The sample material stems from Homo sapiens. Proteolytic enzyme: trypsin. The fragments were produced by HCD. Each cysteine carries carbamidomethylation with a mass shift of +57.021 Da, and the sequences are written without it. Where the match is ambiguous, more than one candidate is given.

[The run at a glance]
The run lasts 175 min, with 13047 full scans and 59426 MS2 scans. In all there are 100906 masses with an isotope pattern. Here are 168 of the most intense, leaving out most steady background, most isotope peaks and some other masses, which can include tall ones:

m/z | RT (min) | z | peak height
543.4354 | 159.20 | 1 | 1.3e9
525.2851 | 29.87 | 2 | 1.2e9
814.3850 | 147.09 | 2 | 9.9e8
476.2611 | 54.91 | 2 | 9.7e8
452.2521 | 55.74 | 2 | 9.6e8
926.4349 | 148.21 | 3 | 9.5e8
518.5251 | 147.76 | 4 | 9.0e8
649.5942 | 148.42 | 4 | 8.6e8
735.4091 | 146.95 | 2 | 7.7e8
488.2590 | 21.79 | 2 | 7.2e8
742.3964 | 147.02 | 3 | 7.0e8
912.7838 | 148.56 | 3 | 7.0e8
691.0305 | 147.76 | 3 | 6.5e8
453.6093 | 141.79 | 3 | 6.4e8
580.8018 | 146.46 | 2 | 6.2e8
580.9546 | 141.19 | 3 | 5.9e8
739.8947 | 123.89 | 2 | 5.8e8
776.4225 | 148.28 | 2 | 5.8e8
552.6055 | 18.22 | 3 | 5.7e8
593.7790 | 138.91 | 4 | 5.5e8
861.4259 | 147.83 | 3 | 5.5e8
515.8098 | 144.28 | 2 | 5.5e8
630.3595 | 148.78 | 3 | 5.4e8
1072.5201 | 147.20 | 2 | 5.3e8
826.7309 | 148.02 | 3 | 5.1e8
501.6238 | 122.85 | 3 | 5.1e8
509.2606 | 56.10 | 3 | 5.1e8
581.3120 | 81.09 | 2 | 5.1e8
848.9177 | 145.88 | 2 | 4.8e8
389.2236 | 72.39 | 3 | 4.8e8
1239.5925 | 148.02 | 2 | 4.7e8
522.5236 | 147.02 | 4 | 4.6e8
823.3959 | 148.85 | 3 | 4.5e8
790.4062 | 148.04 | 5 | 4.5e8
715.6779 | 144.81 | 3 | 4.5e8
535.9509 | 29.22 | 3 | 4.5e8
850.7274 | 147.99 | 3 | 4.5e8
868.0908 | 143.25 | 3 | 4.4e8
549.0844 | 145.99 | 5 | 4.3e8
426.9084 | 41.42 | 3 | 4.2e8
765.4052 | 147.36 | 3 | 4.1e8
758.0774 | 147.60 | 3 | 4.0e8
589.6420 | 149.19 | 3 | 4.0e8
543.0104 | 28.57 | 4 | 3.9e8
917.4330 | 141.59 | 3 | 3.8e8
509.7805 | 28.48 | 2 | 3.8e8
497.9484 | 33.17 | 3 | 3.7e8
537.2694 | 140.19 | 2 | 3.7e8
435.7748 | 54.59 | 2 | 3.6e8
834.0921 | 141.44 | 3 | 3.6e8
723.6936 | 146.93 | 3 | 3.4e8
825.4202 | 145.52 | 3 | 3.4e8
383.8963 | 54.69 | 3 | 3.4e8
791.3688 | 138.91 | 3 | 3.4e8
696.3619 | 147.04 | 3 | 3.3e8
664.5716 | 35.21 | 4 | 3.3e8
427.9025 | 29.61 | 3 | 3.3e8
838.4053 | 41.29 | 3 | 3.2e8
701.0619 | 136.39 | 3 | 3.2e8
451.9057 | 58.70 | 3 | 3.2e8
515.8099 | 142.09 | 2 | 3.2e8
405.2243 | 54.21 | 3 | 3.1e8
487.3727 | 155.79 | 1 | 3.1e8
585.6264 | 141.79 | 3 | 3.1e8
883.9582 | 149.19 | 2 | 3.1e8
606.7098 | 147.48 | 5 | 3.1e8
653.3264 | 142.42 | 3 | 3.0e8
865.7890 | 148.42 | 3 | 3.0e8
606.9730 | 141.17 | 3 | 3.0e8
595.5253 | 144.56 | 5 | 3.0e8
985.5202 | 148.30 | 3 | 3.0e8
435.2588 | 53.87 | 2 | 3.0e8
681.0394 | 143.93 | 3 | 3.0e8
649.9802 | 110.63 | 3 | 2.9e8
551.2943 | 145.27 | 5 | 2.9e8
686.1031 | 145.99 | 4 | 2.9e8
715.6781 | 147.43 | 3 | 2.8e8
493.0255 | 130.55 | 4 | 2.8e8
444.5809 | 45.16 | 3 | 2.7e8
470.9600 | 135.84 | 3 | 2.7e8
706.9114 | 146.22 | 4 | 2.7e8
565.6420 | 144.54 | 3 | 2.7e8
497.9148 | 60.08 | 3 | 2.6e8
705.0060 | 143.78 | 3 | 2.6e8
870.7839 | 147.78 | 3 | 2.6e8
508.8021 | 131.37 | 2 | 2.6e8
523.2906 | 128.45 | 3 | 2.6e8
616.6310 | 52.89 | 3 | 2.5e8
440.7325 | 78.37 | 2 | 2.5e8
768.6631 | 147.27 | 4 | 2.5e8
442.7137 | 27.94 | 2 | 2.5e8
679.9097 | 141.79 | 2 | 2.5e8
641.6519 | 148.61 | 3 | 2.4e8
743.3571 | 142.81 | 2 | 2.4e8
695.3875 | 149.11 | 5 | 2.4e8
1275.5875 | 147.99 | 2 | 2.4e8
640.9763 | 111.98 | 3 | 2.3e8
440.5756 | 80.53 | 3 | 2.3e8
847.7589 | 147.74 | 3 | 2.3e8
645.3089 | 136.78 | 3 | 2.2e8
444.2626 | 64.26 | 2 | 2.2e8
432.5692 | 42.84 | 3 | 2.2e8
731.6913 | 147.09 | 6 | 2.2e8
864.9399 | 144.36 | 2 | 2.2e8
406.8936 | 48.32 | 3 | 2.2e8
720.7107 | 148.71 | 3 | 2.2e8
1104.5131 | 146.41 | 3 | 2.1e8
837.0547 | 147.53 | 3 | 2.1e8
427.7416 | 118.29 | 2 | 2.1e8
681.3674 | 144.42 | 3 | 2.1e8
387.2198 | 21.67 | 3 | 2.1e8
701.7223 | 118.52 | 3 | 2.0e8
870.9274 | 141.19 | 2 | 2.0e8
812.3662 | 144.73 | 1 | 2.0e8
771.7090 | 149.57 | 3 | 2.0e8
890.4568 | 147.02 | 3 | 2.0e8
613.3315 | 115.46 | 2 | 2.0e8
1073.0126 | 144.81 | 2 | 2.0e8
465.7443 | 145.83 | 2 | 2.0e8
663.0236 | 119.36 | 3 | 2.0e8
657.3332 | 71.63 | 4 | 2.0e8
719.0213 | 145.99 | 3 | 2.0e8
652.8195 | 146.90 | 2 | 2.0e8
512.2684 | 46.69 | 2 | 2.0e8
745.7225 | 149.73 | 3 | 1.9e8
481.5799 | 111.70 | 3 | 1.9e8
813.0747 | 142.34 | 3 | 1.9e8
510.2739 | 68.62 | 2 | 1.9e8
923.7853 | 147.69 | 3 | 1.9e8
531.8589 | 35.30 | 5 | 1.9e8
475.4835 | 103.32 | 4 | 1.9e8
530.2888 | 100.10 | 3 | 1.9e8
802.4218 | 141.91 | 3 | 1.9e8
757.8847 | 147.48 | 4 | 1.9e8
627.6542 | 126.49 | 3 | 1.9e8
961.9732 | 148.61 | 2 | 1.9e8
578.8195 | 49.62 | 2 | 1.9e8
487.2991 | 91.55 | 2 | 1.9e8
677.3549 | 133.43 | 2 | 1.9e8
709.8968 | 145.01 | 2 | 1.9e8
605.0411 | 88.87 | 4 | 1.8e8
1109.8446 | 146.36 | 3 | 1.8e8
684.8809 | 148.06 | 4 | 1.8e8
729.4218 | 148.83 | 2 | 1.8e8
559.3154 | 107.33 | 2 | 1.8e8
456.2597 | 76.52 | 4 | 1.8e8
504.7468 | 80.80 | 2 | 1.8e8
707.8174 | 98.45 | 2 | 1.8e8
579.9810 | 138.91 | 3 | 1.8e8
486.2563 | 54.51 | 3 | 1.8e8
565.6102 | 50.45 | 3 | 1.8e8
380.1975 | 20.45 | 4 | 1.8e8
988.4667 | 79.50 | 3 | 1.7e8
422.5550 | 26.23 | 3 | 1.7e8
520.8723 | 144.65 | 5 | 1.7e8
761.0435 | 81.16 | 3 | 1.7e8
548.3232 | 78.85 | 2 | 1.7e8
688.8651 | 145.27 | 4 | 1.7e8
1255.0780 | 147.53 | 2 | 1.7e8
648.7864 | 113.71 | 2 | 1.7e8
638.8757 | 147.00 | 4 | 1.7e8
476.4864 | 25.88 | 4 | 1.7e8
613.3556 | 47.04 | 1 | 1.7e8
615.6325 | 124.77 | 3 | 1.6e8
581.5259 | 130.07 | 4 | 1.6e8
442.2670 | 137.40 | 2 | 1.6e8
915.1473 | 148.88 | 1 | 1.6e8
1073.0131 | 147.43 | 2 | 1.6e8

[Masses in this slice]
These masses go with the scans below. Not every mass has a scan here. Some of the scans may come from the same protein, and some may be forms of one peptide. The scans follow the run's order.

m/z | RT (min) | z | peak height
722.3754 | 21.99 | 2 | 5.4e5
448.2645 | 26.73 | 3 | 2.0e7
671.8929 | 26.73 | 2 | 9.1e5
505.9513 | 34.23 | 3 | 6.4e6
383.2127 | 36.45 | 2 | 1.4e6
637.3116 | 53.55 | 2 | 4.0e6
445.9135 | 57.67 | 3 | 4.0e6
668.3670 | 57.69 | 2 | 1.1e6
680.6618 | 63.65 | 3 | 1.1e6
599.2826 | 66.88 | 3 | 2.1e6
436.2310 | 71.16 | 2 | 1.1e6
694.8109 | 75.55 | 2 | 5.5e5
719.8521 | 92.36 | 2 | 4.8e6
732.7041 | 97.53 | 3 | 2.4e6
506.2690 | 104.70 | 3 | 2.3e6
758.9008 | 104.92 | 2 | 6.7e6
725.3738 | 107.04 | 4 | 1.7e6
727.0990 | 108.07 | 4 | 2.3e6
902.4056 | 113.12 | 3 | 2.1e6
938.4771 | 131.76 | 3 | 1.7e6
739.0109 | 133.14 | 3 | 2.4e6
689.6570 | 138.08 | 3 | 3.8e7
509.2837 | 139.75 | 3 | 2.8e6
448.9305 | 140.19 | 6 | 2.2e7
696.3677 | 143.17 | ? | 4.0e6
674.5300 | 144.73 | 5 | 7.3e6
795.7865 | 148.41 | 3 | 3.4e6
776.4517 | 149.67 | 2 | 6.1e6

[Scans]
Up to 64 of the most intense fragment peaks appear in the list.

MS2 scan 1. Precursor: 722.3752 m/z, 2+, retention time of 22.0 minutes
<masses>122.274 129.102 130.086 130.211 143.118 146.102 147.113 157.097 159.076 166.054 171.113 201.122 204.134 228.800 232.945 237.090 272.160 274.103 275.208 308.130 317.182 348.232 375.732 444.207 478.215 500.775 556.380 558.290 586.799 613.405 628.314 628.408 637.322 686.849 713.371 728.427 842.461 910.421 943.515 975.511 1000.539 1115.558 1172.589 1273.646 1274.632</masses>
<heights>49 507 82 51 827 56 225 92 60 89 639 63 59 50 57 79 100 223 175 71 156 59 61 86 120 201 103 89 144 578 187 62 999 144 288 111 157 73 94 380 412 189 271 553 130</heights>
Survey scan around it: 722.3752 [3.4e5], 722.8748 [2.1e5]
Best hit: AVTGDGTNDGPALKK, probability 99%
Source protein: Plasma membrane calcium-transporting ATPase 1 (ATP2B1, P20020) (or a close relative)
Annotated peaks: y1-H2O (129.102) | y1-NH3 (130.086) | a2 (143.118) | y1 (147.113) | int. TG (159.076) | b2 (171.113) | int. VT (201.122) | b3 (272.160) | int. TGD (274.103) | y2 (275.208) | b5 (444.207) | y10^2 (500.775) | y5 (556.380) | y11^2 (558.290) | y12^2 (586.799) | y6 (613.405) | y13-H2O^2 (628.314) | y13^2 (637.322) | y14^2 (686.849) | precursor-H2O^2 (713.371) | y7 (728.427) | y8 (842.461) | y9 (943.515) | y10 (1000.539) | y11 (1115.558) | y12 (1172.589) | y13 (1273.646)

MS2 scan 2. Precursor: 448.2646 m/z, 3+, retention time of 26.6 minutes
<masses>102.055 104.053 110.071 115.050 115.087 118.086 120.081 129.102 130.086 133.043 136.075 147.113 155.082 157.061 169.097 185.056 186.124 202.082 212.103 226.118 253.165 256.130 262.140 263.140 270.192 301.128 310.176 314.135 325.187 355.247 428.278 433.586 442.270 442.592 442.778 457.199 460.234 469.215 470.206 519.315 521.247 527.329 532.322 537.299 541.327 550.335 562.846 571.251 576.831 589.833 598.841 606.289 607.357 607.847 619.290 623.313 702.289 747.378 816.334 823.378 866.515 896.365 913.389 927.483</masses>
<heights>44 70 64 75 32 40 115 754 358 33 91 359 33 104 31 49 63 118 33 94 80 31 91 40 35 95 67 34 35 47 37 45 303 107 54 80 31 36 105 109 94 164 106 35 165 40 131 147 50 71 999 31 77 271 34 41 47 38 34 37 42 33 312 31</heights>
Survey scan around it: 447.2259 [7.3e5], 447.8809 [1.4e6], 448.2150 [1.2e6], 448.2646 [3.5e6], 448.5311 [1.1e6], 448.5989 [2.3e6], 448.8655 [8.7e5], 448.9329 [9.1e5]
Best hit: LRVLARSSPTDK, probability 90%
Source protein: Plasma membrane calcium-transporting ATPase 1 (ATP2B1, P20020) (or a close relative)
Annotated peaks: y1-H2O (129.102) | y1-NH3 (130.086) | y1 (147.113) | b2-NH3 (253.165) | y2 (262.140) | b2 (270.192) | int. PTD (314.135) | b6^2 (355.247) | precursor-NH3^3 (442.592) | b10-H2O^2 (532.322) | y10^2 (537.299) | b10^2 (541.327) | b11-H2O^2 (589.833) | b11^2 (598.841) | b8-NH3 (866.515)

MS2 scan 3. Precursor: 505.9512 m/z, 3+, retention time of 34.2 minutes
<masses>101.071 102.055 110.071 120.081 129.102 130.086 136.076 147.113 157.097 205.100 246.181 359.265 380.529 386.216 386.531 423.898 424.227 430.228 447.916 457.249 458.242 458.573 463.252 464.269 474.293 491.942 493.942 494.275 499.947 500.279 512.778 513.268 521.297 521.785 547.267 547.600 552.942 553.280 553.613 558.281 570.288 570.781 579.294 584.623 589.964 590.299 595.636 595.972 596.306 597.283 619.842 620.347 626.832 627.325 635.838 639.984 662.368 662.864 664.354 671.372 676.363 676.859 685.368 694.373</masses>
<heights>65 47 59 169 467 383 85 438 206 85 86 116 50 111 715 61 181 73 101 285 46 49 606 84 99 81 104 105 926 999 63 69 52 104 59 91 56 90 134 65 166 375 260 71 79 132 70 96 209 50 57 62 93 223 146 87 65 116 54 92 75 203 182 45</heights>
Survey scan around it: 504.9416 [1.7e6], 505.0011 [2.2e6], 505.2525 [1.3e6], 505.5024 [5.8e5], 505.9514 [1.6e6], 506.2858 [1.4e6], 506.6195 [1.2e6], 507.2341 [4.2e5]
Best hit: VFRPRDRDDIVK, probability 99%
Source protein: Plasma membrane calcium-transporting ATPase 1 (ATP2B1, P20020)
Annotated peaks: immonium F (120.081) | y1-H2O (129.102) | y1-NH3 (130.086) | y1 (147.113) | y2 (246.181) | y3 (359.265) | b6^2 (386.216) | b7^2 (464.269) | y4 (474.293) | precursor-H2O^3 (499.947) | precursor-NH3^3 (500.279) | b8-H2O^2 (512.778) | b8-NH3^2 (513.268) | b8^2 (521.785) | b9-H2O^2 (570.288) | b9-NH3^2 (570.781) | b9^2 (579.294) | b10-H2O^2 (626.832) | b10-NH3^2 (627.325) | b10^2 (635.838) | b11-H2O^2 (676.363) | b11-NH3^2 (676.859) | b11^2 (685.368)

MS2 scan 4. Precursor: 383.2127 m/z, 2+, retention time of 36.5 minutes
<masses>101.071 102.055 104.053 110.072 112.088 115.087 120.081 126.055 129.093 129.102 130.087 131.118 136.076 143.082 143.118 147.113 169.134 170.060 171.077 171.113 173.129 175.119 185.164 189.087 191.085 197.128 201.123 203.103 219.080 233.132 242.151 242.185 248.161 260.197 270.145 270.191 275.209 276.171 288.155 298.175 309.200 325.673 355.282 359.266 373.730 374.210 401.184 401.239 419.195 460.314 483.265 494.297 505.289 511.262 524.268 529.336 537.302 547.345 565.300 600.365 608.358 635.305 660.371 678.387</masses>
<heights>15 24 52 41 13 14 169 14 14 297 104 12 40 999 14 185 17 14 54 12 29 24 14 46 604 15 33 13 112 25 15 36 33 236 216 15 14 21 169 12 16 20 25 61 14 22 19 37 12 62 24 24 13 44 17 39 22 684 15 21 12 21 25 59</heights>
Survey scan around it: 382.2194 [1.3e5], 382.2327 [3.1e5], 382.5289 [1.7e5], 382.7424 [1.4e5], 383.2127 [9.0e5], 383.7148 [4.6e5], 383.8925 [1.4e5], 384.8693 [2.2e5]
Best hit: SMSTVLK, probability 50% / SMSTVIK, probability 50%
I/L variants: identical fragment masses.
Source protein: Plasma membrane calcium-transporting ATPase 1 (ATP2B1, P20020) (or a close relative)
Annotated peaks, assuming the first: immonium M (104.053) | y1-H2O (129.102) | y1-NH3 (130.087) | y1 (147.113) | int. ST-H2O (171.077) | int. TV-CO (173.129) | int. ST (189.087) | a2 (191.085) | int. TV (201.123) | b2 (219.080) | y2-H2O (242.185) | y2 (260.197) | int. STV-H2O (270.145) | int. STV (288.155) | y3 (359.266) | precursor-H2O^2 (374.210) | int. STVL (401.239) | int. MSTV (419.195) | y4 (460.314) | y5-H2O (529.336) | y5 (547.345) | y6-H2O (660.371) | y6 (678.387)

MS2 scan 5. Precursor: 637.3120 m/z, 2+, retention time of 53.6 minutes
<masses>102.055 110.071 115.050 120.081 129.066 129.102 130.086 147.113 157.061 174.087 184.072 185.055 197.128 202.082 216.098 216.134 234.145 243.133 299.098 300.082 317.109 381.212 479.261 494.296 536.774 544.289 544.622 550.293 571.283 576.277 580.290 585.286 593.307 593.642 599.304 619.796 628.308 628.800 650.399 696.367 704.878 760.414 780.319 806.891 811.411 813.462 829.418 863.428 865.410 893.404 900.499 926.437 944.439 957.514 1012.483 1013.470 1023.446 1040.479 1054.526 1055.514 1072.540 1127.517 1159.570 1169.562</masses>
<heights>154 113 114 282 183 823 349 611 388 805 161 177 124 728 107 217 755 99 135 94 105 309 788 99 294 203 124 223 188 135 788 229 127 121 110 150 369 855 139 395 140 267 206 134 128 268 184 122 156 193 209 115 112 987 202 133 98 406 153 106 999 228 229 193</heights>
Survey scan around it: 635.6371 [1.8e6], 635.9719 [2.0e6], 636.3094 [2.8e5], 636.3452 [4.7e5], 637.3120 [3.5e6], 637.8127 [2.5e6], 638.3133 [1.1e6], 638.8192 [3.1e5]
Best hit: NSDGSYRIFSK, probability 99%
Source protein: Plasma membrane calcium-transporting ATPase 1 (ATP2B1, P20020)
Annotated peaks: immonium F (120.081) | y1-H2O (129.102) | y1-NH3 (130.086) | y1 (147.113) | a2 (174.087) | b2-H2O (184.072) | b2-NH3 (185.055) | b2 (202.082) | y2-H2O (216.134) | y2 (234.145) | b3-H2O (299.098) | b3-NH3 (300.082) | b3 (317.109) | y3 (381.212) | y8^2 (479.261) | y4 (494.296) | y9^2 (536.774) | y10-H2O^2 (571.283) | y10^2 (580.290) | precursor-H2O^2 (628.308) | precursor-NH3^2 (628.800) | y5 (650.399) | b7 (780.319) | y6 (813.462) | a8 (865.410) | b8 (893.404) | y7 (900.499) | y8 (957.514) | a9 (1012.483) | b9-NH3 (1023.446) | b9 (1040.479) | y9-H2O (1054.526) | y9-NH3 (1055.514) | y9 (1072.540) | b10 (1127.517) | y10 (1159.570)

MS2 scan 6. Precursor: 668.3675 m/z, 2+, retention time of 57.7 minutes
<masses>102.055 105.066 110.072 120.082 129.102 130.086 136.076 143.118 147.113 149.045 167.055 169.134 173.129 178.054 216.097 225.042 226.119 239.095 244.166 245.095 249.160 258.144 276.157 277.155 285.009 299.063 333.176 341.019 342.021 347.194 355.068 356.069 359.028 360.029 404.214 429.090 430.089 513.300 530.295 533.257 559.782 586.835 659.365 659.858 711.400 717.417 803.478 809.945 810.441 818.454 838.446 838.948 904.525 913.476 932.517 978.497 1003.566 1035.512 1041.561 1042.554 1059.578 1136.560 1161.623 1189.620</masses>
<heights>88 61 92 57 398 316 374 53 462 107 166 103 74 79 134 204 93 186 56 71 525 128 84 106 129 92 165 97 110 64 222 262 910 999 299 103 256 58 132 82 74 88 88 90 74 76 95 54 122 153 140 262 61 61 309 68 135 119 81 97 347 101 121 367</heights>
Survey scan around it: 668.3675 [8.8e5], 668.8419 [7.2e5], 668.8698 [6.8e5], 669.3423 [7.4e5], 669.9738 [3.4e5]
Best hit: YITGRVLEAGEK, probability 99%
Source protein: Actin-binding LIM protein 2 (ABLIM2, Q6H8Q1)
Annotated peaks: immonium E (102.055) | y1-H2O (129.102) | y1-NH3 (130.086) | immonium Y (136.076) | y1 (147.113) | a2 (249.160) | y2-H2O (258.144) | y2 (276.157) | b2 (277.155) | y3 (333.176) | y4 (404.214) | y10^2 (530.295) | y5 (533.257) | y11^2 (586.835) | precursor-H2O^2 (659.365) | precursor-NH3^2 (659.858) | b7 (803.478) | a8 (904.525) | b8 (932.517) | y10-H2O (1041.561) | y10 (1059.578) | a11 (1161.623) | b11 (1189.620)

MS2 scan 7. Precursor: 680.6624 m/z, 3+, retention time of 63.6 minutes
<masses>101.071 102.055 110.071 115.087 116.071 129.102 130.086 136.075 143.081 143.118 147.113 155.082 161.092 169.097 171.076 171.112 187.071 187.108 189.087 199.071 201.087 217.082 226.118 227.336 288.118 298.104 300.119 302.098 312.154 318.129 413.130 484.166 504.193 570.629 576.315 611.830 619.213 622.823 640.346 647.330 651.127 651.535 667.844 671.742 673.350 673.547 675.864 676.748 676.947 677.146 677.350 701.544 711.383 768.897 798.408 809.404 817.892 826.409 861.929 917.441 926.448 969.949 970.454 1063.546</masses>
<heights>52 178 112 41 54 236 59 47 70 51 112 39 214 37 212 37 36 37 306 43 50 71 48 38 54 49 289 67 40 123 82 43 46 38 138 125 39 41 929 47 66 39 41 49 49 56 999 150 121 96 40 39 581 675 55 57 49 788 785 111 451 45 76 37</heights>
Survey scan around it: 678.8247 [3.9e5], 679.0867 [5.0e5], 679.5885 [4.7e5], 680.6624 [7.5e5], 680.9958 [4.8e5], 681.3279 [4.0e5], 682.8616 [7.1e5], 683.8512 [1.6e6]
Best hit: TSEADDAAGAAAAAARPAPREA, probability 90%
Source protein: Junction-mediating and -regulatory protein (JMY, Q8N9B5)
Annotated peaks: immonium E (102.055) | int. AA-CO (115.087) | int. AA (143.081) | a2 (161.092) | int. PA (169.097) | b2-H2O (171.076) | int. AD (187.071) | b2 (189.087) | int. SE-H2O (199.071) | y2-H2O (201.087) | int. SE (217.082) | int. SEA (288.118) | b3-H2O (300.119) | int. ADD (302.098) | b3 (318.129) | b5 (504.193) | y12^2 (576.315) | y13^2 (611.830) | b6 (619.213) | y6 (640.346) | y15^2 (675.864) | y16^2 (711.383) | y17^2 (768.897) | y18-NH3^2 (817.892) | y18^2 (826.409) | y19^2 (861.929) | y20-H2O^2 (917.441) | y20^2 (926.448)

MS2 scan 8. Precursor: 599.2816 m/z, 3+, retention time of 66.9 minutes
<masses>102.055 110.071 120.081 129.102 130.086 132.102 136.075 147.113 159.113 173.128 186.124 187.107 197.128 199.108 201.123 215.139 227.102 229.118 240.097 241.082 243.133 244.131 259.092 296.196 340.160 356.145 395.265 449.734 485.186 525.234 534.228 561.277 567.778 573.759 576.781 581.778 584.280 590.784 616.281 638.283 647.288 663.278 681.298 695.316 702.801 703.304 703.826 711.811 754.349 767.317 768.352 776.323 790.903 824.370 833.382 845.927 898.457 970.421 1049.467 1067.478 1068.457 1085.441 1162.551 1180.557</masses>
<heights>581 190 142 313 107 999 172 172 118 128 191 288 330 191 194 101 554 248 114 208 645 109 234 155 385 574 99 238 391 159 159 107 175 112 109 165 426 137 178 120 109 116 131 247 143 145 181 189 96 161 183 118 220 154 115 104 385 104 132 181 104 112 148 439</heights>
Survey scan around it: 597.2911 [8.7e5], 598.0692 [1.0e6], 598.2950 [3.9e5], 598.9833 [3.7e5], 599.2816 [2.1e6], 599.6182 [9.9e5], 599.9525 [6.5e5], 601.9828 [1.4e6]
Best hit: EAGHGTQKEEIPEEEL, probability 90%
Source protein: Plasma membrane calcium-transporting ATPase 1 (ATP2B1, P20020)
Annotated peaks: a1 (102.055) | immonium H (110.071) | y1 (132.102) | b3-H2O (240.097) | y2-H2O (243.133) | int. PEE (356.145) | int. PEEE (485.186) | b10-H2O^2 (525.234) | b11-H2O^2 (581.778) | b11^2 (590.784) | y5 (616.281) | b7-H2O (663.278) | b7 (681.298) | b13-NH3^2 (695.316) | b13^2 (703.826) | b14^2 (768.352) | b15-NH3^2 (824.370) | b10-H2O (1049.467) | b10 (1067.478) | b11-H2O (1162.551) | b11 (1180.557)

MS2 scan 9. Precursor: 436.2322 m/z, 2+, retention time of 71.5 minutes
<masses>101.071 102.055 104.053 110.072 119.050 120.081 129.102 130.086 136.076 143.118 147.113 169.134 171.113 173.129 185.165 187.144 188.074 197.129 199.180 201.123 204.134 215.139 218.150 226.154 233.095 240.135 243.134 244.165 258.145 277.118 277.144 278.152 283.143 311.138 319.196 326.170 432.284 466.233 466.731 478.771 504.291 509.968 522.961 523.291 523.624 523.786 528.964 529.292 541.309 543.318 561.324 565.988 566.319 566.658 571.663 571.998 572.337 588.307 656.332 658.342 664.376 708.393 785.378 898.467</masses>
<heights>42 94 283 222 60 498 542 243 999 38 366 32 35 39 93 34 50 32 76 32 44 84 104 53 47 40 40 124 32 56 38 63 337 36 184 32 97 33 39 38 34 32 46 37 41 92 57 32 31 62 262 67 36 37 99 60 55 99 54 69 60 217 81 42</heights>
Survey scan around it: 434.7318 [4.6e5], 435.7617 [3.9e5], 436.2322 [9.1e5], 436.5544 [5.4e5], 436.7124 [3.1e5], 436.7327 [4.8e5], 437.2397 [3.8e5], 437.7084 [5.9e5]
Best hit: YFEITAK, probability 99%
Source protein: Junction-mediating and -regulatory protein (JMY, Q8N9B5)
Annotated peaks: immonium E (102.055) | immonium F (120.081) | y1-H2O (129.102) | y1-NH3 (130.086) | immonium Y (136.076) | y1 (147.113) | int. IT-CO (187.144) | int. IT-H2O (197.129) | y2-NH3 (201.123) | int. IT (215.139) | y2 (218.150) | int. EI (243.134) | int. FE (277.118) | a2 (283.143) | b2 (311.138) | y3 (319.196) | y4 (432.284) | y5-H2O (543.318) | y5 (561.324) | y6 (708.393)

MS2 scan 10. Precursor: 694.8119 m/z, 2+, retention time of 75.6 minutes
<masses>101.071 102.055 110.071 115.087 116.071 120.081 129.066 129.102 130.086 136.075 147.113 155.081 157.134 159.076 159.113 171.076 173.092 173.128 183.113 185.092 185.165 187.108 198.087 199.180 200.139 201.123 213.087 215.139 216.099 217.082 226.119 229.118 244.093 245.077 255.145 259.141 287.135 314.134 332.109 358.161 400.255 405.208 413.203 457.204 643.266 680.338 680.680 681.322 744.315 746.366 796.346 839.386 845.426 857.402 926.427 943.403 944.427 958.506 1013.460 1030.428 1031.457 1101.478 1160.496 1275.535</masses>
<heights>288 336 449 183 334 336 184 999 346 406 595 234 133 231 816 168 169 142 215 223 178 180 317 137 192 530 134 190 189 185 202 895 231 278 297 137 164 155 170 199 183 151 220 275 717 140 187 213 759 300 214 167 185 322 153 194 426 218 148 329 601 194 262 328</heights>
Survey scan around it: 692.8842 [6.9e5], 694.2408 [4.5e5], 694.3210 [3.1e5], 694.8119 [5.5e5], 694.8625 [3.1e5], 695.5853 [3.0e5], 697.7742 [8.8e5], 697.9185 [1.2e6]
Best hit: IDESSLTGESDHV, probability 99%
Source protein: Plasma membrane calcium-transporting ATPase 1 (ATP2B1, P20020) (or a close relative)
Annotated peaks: immonium E (102.055) | immonium H (110.071) | a2 (201.123) | b2 (229.118) | y2 (255.145) | int. DES (332.109) | b3 (358.161) | y4 (457.204) | y6 (643.266) | y7 (744.315) | b7 (746.366) | y8-H2O (839.386) | y8 (857.402) | y9-H2O (926.427) | y9 (944.427) | y10-H2O (1013.460) | y10 (1031.457) | y11 (1160.496) | y12 (1275.535)

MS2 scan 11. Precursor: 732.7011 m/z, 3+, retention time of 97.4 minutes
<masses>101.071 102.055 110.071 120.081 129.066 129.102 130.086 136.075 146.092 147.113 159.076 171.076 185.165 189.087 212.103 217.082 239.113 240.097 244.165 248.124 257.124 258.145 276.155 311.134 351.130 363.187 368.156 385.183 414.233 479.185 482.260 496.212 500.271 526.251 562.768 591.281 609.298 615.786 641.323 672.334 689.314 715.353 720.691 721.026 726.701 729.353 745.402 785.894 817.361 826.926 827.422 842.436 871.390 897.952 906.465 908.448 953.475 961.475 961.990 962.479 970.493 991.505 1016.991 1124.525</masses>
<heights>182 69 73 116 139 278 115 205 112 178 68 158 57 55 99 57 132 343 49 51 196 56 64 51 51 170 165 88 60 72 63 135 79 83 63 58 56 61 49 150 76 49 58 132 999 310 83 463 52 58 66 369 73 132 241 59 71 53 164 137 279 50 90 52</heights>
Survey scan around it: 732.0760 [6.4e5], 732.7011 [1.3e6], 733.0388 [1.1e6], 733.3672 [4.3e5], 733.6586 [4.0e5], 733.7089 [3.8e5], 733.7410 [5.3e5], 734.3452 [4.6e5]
Best hit: QQQQLLNLRQEQYYSEK, probability 90%
Source protein: 1-phosphatidylinositol 4,5-bisphosphate phosphodiesterase beta-1 (PLCB1, Q9NQ66)
Annotated peaks: a1 (101.071) | immonium E (102.055) | y1-H2O (129.102) | y1-NH3 (130.086) | immonium Y (136.075) | y1 (147.113) | int. SE-CO (189.087) | int. SE (217.082) | b2-H2O (239.113) | b2-NH3 (240.097) | b2 (257.124) | y2-H2O (258.145) | y2 (276.155) | y3 (363.187) | b3-NH3 (368.156) | b3 (385.183) | b4-NH3 (496.212) | y4 (526.251) | b5-NH3 (609.298) | y9^2 (615.786) | y10^2 (672.334) | y5 (689.314) | precursor-H2O^3 (726.701) | y11^2 (729.353) | b12-H2O^2 (745.402) | y12^2 (785.894) | b13-H2O^2 (826.926) | b13-NH3^2 (827.422) | y13^2 (842.436) | y14-NH3^2 (897.952) | y14^2 (906.465) | y15-NH3^2 (961.990) | y15^2 (970.493) | b16-NH3^2 (1016.991)

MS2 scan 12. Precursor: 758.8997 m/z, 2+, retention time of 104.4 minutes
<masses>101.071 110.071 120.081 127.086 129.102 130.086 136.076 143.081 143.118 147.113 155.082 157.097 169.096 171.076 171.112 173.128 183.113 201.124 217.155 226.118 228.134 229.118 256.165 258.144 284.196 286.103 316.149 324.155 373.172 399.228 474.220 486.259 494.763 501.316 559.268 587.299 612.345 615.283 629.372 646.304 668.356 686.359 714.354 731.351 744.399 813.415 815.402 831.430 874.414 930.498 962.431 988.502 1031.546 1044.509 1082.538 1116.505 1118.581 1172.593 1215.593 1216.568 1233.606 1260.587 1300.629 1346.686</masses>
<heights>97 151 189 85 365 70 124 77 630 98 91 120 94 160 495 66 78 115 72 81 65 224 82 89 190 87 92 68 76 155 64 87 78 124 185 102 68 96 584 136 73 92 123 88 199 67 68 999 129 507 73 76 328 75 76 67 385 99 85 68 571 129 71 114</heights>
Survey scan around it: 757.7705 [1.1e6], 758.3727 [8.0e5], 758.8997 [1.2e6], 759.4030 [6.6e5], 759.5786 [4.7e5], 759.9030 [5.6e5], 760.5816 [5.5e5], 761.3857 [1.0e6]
Best hit: GIIDSTVSDQRQVV, probability 99%
Source protein: Plasma membrane calcium-transporting ATPase 1 (ATP2B1, P20020)
Annotated peaks: immonium Q (101.071) | a2 (143.118) | b2 (171.112) | int. TV-CO (173.128) | int. TV-H2O (183.113) | int. TV (201.124) | y2 (217.155) | int. QV (228.134) | int. ID (229.118) | b3 (284.196) | int. IDS (316.149) | b4 (399.228) | b5 (486.259) | y4 (501.316) | b6 (587.299) | y5-NH3 (612.345) | y5 (629.372) | b7-H2O (668.356) | y6 (744.399) | y7-H2O (813.415) | y7 (831.430) | y8 (930.498) | y9 (1031.546) | y10 (1118.581) | b11 (1172.593) | y11-H2O (1215.593) | y11-NH3 (1216.568) | y11 (1233.606) | y12 (1346.686)

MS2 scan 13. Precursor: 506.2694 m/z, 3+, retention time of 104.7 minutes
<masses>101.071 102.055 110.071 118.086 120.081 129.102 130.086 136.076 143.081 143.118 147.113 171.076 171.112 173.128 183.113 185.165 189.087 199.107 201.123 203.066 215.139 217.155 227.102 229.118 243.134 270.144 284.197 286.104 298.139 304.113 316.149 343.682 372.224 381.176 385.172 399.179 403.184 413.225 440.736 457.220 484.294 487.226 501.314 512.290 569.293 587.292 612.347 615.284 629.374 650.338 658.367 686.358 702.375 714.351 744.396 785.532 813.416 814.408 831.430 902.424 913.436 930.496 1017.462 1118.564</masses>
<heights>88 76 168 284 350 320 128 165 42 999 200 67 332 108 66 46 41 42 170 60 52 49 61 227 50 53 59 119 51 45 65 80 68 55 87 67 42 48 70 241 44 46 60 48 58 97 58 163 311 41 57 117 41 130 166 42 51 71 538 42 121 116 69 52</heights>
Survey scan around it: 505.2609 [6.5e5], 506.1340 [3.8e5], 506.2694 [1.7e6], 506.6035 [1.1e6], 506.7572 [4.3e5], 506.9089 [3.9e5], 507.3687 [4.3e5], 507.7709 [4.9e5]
The same neutral mass as scan 12, at another charge and at about the same time. Recurring here: that scan's b3, y2, y4, y5, y6, y7, y8 and y10.
Best hit: GIIDSTVSDQRQVV, probability 99%
Source protein: Plasma membrane calcium-transporting ATPase 1 (ATP2B1, P20020)
Annotated peaks: immonium Q (101.071) | y1 (118.086) | a2 (143.118) | int. ST-H2O (171.076) | b2 (171.112) | int. TV-CO (173.128) | int. TV-H2O (183.113) | int. ST (189.087) | int. TV (201.123) | int. DS (203.066) | y2 (217.155) | int. ID (229.118) | b3 (284.197) | int. DST-H2O (286.104) | int. IDS-H2O (298.139) | int. DST (304.113) | int. IDS (316.149) | int. DSTV (403.184) | int. QRQ (413.225) | y4-NH3 (484.294) | int. SDQR (487.226) | y4 (501.314) | int. QRQV (512.290) | b6-H2O (569.293) | y5-NH3 (612.347) | y5 (629.374) | y6 (744.396) | y7-H2O (813.416) | y7-NH3 (814.408) | y7 (831.430) | y8 (930.496) | y10 (1118.564)

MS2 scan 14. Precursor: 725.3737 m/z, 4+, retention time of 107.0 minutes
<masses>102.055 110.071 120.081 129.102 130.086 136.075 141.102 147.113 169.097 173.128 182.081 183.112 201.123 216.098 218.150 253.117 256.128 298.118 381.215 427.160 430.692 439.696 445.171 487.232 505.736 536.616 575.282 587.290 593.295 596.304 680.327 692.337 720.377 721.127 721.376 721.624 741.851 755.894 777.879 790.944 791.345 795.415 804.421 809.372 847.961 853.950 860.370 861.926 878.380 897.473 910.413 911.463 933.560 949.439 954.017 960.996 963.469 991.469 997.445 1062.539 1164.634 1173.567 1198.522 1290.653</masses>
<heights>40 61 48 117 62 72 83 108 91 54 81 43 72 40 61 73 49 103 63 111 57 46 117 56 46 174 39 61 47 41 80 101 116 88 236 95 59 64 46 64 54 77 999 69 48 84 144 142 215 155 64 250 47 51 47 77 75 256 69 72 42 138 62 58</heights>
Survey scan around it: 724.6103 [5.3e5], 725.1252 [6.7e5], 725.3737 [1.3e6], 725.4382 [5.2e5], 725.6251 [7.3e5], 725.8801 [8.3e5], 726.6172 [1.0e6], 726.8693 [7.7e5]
Best hit: ETRTSSESIISVPASSTSGSPSRVIYAK isolated at M+1, probability 99%
Source protein: Actin-binding LIM protein 2 (ABLIM2, Q6H8Q1)
Annotated peaks: a1 (102.055) | y1-H2O (129.102) | y1-NH3 (130.086) | immonium Y (136.075) | int. PA-CO (141.102) | y1 (147.113) | int. PA (169.097) | y2-NH3 (201.123) | y2 (218.150) | int. PAS (256.128) | y3 (381.215) | b8-H2O^2 (430.692) | b8^2 (439.696) | b9-H2O^2 (487.232) | y16^3 (536.616) | b5 (575.282) | b11-H2O^2 (587.290) | b11^2 (596.304) | y14^2 (720.377) | y15^2 (755.894) | b7 (791.345) | y16-H2O^2 (795.415) | y16^2 (804.421) | y17^2 (853.950) | b8-H2O (860.370) | b8 (878.380) | y18^2 (897.473) | y8 (933.560) | y19^2 (954.017) | a9 (963.469) | b9 (991.469) | y11 (1164.634) | b11-H2O (1173.567) | b12 (1290.653)

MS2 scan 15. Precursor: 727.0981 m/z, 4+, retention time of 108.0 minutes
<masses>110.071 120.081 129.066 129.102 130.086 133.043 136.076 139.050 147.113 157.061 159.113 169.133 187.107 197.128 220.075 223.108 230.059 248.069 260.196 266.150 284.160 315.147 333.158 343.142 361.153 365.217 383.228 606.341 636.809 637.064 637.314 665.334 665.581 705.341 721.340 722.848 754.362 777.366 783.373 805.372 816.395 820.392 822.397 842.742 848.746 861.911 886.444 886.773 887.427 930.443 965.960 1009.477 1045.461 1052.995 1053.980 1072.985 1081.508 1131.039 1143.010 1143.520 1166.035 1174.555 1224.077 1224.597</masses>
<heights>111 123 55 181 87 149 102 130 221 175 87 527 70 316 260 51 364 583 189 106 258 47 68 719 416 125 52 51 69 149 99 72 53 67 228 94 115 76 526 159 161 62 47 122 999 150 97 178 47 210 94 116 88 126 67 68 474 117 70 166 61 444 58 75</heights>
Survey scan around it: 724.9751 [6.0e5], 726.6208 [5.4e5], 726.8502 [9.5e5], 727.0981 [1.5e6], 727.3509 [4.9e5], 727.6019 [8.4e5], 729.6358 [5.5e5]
Best hit: CSLPVSVGSSAHLSQGLRSCGGCGTEIK isolated at M+1, probability 99%
Source protein: Actin-binding LIM protein 2 (ABLIM2, Q6H8Q1)
Annotated peaks: immonium H (110.071) | y1-H2O (129.102) | y1-NH3 (130.086) | a1 (133.043) | y1 (147.113) | int. VS-CO (159.113) | int. PV-CO (169.133) | int. VS (187.107) | int. PV (197.128) | a2 (220.075) | b2-H2O (230.059) | b2 (248.069) | y2 (260.196) | int. PVS-H2O (266.150) | int. PVS (284.160) | a3 (333.158) | b3-H2O (343.142) | b3 (361.153) | int. PVSV (383.228) | y25^4 (636.809) | y25^4 13C (637.064) | y25^4 13C2 (637.314) | y21^3 (721.340) | y22^3 (754.362) | y23^3 (783.373) | y15^2 (805.372) | y24^3 (816.395) | y25^3 (848.746) | y16^2 (861.911) | y26^3 (886.444) | y26^3 13C (886.773) | b9 (887.427) | y17^2 (930.443) | y18^2 (965.960) | y19^2 (1009.477) | y20^2 (1052.995) | y21-NH3^2 (1072.985) | y21^2 (1081.508) | y22^2 (1131.039) | y23-NH3^2 (1166.035) | y23^2 (1174.555)

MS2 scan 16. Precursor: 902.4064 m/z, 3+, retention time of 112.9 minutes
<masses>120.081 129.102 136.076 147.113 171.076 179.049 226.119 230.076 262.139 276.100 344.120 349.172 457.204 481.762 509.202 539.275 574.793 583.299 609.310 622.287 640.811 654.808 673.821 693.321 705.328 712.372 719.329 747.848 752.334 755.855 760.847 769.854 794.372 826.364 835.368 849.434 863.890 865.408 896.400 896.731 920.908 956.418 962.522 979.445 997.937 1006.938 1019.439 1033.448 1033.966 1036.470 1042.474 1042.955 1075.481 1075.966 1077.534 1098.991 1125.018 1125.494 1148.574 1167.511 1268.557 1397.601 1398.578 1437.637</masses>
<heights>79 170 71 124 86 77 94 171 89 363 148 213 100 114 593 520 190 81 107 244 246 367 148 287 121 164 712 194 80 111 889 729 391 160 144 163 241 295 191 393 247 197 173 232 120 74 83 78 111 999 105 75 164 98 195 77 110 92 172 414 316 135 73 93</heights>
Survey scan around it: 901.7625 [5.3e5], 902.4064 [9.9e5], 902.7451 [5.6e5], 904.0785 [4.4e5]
Best hit: DNNLVRHLDACETMGNATAICSDK, probability 99%
Source protein: Plasma membrane calcium-transporting ATPase 1 (ATP2B1, P20020) (or a close relative)
Annotated peaks: y1-H2O (129.102) | y1 (147.113) | b2 (230.076) | y2 (262.139) | b3 (344.120) | y3 (349.172) | b4 (457.204) | b8^2 (481.762) | y4 (509.202) | b9^2 (539.275) | b10^2 (574.793) | y5 (622.287) | b11^2 (654.808) | y6 (693.321) | b6 (712.372) | b12^2 (719.329) | b13-H2O^2 (760.847) | b13^2 (769.854) | y7 (794.372) | b14-H2O^2 (826.364) | b14^2 (835.368) | b7 (849.434) | b15^2 (863.890) | y8 (865.408) | precursor-H2O^3 (896.400) | precursor-NH3^3 (896.731) | b16^2 (920.908) | b17^2 (956.418) | b8 (962.522) | y9 (979.445) | b18-H2O^2 (997.937) | b18^2 (1006.938) | y10-NH3 (1019.439) | y10 (1036.470) | b19^2 (1042.474) | y19^2 (1075.481) | b9 (1077.534) | y20^2 (1125.018) | b10 (1148.574) | y11 (1167.511) | y12 (1268.557) | y13 (1397.601) | b12 (1437.637)

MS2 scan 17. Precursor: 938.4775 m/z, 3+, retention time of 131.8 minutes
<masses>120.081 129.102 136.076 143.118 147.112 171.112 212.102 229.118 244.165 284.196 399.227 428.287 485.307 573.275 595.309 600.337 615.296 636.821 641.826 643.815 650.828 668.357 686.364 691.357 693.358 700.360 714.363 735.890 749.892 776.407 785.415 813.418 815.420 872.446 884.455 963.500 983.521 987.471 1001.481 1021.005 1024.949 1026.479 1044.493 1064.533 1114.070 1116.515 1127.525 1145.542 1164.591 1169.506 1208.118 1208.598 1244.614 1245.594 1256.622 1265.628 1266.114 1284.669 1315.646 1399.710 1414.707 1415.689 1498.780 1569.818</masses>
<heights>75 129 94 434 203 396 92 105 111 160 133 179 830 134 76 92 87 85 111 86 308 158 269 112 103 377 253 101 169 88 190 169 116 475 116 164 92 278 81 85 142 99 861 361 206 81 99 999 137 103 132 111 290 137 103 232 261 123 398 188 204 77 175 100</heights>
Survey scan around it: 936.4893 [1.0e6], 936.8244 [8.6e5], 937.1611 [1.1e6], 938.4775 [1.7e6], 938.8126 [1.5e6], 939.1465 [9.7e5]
Against scan 13, the neutral mass is about 1296.62 Da heavier. The peaks in common include scan 13's b2 and b3. Moved by the same mass: that scan's y1 to 1414.707 (y15 here).
Best hit: GIIDSTVSDQRQVVAVTGDGTNDGPALK, probability 99%
Source protein: Plasma membrane calcium-transporting ATPase 1 (ATP2B1, P20020)
Annotated peaks: y1-H2O (129.102) | a2 (143.118) | y1 (147.112) | b2 (171.112) | int. ID (229.118) | b3 (284.196) | b4 (399.227) | y4 (428.287) | y5 (485.307) | y12^2 (573.275) | y6 (600.337) | b12-H2O^2 (641.826) | b12^2 (650.828) | b7-H2O (668.357) | b7 (686.364) | b13-H2O^2 (691.357) | b13^2 (700.360) | b14^2 (749.892) | b15-H2O^2 (776.407) | b15^2 (785.415) | y8 (815.420) | y9 (872.446) | y19^2 (963.500) | y10 (987.471) | y11-H2O (1026.479) | y11 (1044.493) | y21^2 (1064.533) | y22^2 (1114.070) | y12-H2O (1127.525) | y12 (1145.542) | y23^2 (1164.591) | y24^2 (1208.118) | y13 (1244.614) | y25-H2O^2 (1256.622) | y25^2 (1265.628) | y14 (1315.646) | b13 (1399.710) | y15 (1414.707) | b14 (1498.780) | b15 (1569.818)

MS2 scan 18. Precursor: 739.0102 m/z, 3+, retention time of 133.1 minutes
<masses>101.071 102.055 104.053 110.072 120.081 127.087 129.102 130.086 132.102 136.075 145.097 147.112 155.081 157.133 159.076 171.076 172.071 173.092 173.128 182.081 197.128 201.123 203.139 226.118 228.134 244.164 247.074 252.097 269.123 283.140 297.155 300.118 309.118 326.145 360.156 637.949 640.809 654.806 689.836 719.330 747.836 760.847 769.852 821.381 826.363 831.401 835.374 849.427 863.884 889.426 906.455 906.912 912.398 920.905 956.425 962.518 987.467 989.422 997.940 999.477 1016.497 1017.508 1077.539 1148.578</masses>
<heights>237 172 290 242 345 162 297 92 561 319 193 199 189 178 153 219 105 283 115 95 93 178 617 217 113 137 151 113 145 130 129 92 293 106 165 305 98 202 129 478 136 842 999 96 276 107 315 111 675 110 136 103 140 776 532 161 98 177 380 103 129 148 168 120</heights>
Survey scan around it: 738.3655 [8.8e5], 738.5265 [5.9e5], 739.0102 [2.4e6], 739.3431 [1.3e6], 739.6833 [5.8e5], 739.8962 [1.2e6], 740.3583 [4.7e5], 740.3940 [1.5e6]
Compared with scan 16, the neutral mass is about 490.19 Da lighter. Shared peaks include scan 16's b10, b11^2, b12^2, b13^2, b14^2, b15^2, b16^2 and b17^2. Moved by the same mass: that scan's y5 to 132.102 (y1 here), y6 to 203.139 (y2 here).
Best hit: DNNLVRHLDACETMGNATAI, probability 99%
Source protein: Plasma membrane calcium-transporting ATPase 1 (ATP2B1, P20020) (or a close relative)
Annotated peaks: immonium E (102.055) | immonium M (104.053) | immonium H (110.072) | y1 (132.102) | int. AT-CO (145.097) | int. AT-H2O (155.081) | int. GN (172.071) | int. AT (173.092) | y2 (203.139) | int. NL (228.134) | b11^2 (654.806) | b12^2 (719.330) | b13-H2O^2 (760.847) | b13^2 (769.852) | y15-H2O^2 (821.381) | b14-H2O^2 (826.363) | b14^2 (835.374) | b7 (849.427) | b15^2 (863.884) | b16-NH3^2 (912.398) | b16^2 (920.905) | b17^2 (956.425) | b8 (962.518) | b18-H2O^2 (997.940) | b9 (1077.539) | b10 (1148.578)

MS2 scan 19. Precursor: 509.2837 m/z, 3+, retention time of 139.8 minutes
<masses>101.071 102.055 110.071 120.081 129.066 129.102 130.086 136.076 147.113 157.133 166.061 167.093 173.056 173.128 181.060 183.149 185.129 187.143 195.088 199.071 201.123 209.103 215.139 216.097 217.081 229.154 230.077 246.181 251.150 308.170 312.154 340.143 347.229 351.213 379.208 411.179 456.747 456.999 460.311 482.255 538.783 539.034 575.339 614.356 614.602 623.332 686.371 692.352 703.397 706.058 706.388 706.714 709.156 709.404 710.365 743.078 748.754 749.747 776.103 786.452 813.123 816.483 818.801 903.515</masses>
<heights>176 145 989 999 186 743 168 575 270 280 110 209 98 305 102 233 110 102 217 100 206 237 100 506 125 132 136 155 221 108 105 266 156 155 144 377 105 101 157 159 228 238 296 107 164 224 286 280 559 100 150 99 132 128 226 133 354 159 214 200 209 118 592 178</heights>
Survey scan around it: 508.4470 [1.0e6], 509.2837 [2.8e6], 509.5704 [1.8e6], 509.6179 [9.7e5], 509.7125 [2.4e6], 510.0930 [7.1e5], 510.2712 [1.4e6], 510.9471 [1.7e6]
Best hit: AHMAVLSIQDLTVK, probability 99%
Source protein: Junction-mediating and -regulatory protein (JMY, Q8N9B5)
Annotated peaks: immonium Q (101.071) | immonium H (110.071) | y1-H2O (129.102) | y1-NH3 (130.086) | y1 (147.113) | b2 (209.103) | y2-NH3 (229.154) | y2 (246.181) | b3 (340.143) | y3 (347.229) | b4 (411.179) | y4 (460.311) | y5 (575.339) | b6 (623.332) | y6-NH3 (686.371) | b7-H2O (692.352) | y6 (703.397) | b7 (710.365) | y7 (816.483) | y8 (903.515)

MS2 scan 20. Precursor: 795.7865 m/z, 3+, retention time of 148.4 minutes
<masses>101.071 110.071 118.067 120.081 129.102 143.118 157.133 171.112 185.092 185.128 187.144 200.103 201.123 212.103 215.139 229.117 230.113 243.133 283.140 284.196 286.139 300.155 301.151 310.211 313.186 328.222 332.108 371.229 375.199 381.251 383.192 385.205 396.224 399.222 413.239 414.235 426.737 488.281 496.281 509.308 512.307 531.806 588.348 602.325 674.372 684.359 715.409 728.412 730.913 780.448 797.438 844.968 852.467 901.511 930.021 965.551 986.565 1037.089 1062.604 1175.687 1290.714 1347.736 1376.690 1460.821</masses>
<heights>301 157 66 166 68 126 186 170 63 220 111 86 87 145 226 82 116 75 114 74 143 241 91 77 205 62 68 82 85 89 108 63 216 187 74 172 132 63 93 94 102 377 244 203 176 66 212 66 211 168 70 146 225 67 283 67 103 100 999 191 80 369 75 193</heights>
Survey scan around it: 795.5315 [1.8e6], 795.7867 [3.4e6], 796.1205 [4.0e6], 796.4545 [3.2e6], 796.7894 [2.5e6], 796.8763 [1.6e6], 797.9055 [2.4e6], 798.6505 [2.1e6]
Best hit: LAQTLGLEVLGDIPLHLNIREA, probability 99%
Source protein: Iron-sulfur cluster transfer protein NUBPL (NUBPL, Q8TB37)
Annotated peaks: immonium Q (101.071) | immonium H (110.071) | int. LG-CO (143.118) | a2 (157.133) | int. LG (171.112) | b2 (185.128) | int. TL-CO (187.144) | int. AQ (200.103) | int. EV-CO (201.123) | int. QT-H2O (212.103) | int. TL (215.139) | int. EV (229.117) | int. QT (230.113) | int. LE (243.133) | int. AQT-H2O (283.140) | int. LGL (284.196) | int. LGD (286.139) | int. GLE (300.155) | int. AQT (301.151) | b3 (313.186) | y3 (375.199) | int. GDIP (383.192) | int. VLGD (385.205) | b4-H2O (396.224) | int. GLEV (399.222) | int. LGLE (413.239) | b4 (414.235) | y7^2 (426.737) | y4 (488.281) | b5-H2O (509.308) | y9^2 (531.806) | y10^2 (588.348) | y5 (602.325) | y12^2 (674.372) | y6 (715.409) | y13^2 (730.913) | y14^2 (780.448) | y15^2 (844.968) | y7 (852.467) | y16^2 (901.511) | y17^2 (930.021) | y8 (965.551) | y18^2 (986.565) | y19^2 (1037.089) | y9 (1062.604) | y10 (1175.687) | y11 (1290.714) | y12 (1347.736) | y13 (1460.821)

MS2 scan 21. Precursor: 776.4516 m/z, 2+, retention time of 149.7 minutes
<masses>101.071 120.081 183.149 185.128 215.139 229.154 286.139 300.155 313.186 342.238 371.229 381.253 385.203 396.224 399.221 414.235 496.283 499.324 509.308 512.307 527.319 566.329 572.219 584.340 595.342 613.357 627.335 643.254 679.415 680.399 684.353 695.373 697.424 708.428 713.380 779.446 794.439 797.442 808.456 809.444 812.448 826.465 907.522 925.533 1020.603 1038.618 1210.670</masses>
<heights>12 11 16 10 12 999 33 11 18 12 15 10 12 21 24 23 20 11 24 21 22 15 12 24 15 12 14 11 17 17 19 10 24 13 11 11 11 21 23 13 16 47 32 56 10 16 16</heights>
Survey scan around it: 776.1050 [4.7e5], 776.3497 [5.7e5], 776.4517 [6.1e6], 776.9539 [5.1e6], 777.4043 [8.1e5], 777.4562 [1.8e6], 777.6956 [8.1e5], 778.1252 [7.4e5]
Against scan 20, this peptide measures about 833.45 Da lighter. Shared peaks include that scan's b2, b3 and b4. Shifted by that mass: scan 20's y9 to 229.154 (y2 here), y10 to 342.238 (y3 here).
Best hit: LAQTLGLEVLGDIPL, probability 99%
Source protein: Iron-sulfur cluster transfer protein NUBPL (NUBPL, Q8TB37)
Annotated peaks: immonium Q (101.071) | b2 (185.128) | int. TL (215.139) | y2 (229.154) | int. LGD (286.139) | int. GLE (300.155) | b3 (313.186) | y3 (342.238) | b4-H2O (396.224) | int. GLEV (399.221) | b4 (414.235) | a5 (499.324) | b5-H2O (509.308) | b5 (527.319) | b6-H2O (566.329) | b6 (584.340) | b7-H2O (679.415) | b7-NH3 (680.399) | b7 (697.424) | y7-H2O (708.428) | b8-H2O (808.456) | b8-NH3 (809.444) | b8 (826.465) | b9-H2O (907.522) | b9 (925.533) | b10-H2O (1020.603) | b10 (1038.618) | b12 (1210.670)

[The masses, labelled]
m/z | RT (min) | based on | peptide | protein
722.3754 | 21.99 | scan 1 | AVTGDGTNDGPALKK | ATP2B1 (or a close relative)
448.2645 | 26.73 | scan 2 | LRVLARSSPTDK | ATP2B1 (or a close relative)
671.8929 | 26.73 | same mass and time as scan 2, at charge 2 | LRVLARSSPTDK | ATP2B1 (or a close relative)
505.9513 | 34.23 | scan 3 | VFRPRDRDDIVK | ATP2B1
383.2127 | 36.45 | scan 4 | SMSTVLK (I or L uncertain) | ATP2B1 (or a close relative)
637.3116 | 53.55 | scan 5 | NSDGSYRIFSK | ATP2B1
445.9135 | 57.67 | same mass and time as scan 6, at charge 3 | YITGRVLEAGEK | ABLIM2
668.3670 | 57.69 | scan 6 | YITGRVLEAGEK | ABLIM2
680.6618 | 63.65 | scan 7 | TSEADDAAGAAAAAARPAPREA | JMY
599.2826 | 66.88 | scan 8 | EAGHGTQKEEIPEEEL | ATP2B1
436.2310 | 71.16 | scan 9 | YFEITAK | JMY
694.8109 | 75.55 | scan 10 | IDESSLTGESDHV | ATP2B1 (or a close relative)
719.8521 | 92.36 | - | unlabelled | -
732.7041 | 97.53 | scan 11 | QQQQLLNLRQEQYYSEK | PLCB1
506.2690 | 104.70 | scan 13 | GIIDSTVSDQRQVV | ATP2B1
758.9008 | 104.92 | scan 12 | GIIDSTVSDQRQVV | ATP2B1
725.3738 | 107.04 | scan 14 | ETRTSSESIISVPASSTSGSPSRVIYAK isolated at M+1 | ABLIM2
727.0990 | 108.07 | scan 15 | CSLPVSVGSSAHLSQGLRSCGGCGTEIK isolated at M+1 | ABLIM2
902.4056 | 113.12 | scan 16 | DNNLVRHLDACETMGNATAICSDK | ATP2B1 (or a close relative)
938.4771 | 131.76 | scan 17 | GIIDSTVSDQRQVVAVTGDGTNDGPALK | ATP2B1
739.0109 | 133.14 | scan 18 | DNNLVRHLDACETMGNATAI | ATP2B1 (or a close relative)
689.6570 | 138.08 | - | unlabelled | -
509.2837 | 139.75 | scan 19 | AHMAVLSIQDLTVK | JMY
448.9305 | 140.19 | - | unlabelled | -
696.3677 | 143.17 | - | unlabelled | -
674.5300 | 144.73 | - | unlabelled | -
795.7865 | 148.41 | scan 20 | LAQTLGLEVLGDIPLHLNIREA | NUBPL
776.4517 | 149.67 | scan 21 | LAQTLGLEVLGDIPL | NUBPL

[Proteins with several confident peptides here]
- Scans 1, 2, 3, 4, 5, 8, 10, 12, 13, 16, 17 and 18: 11 peptides of Plasma membrane calcium-transporting ATPase 1 (ATP2B1, P20020). These scans cover residues 238-250, 453-476, 584-601, 623-634, 762-773, 779-807 and 1071-1086 of its 1220 residues. 6 of the peptides could also come from a close relative.
- Scans 6, 14 and 15: 3 peptides of Actin-binding LIM protein 2 (ABLIM2, Q6H8Q1). These scans cover residues 134-161, 218-229 and 275-302 of its 611 residues.
- Scans 7, 9 and 19: 3 peptides of Junction-mediating and -regulatory protein (JMY, Q8N9B5). These scans cover residues 154-175 and 429-449 of its 988 residues.
- Scans 20 and 21: 2 peptides of Iron-sulfur cluster transfer protein NUBPL (NUBPL, Q8TB37). These scans cover residues 262-283 of its 319 residues.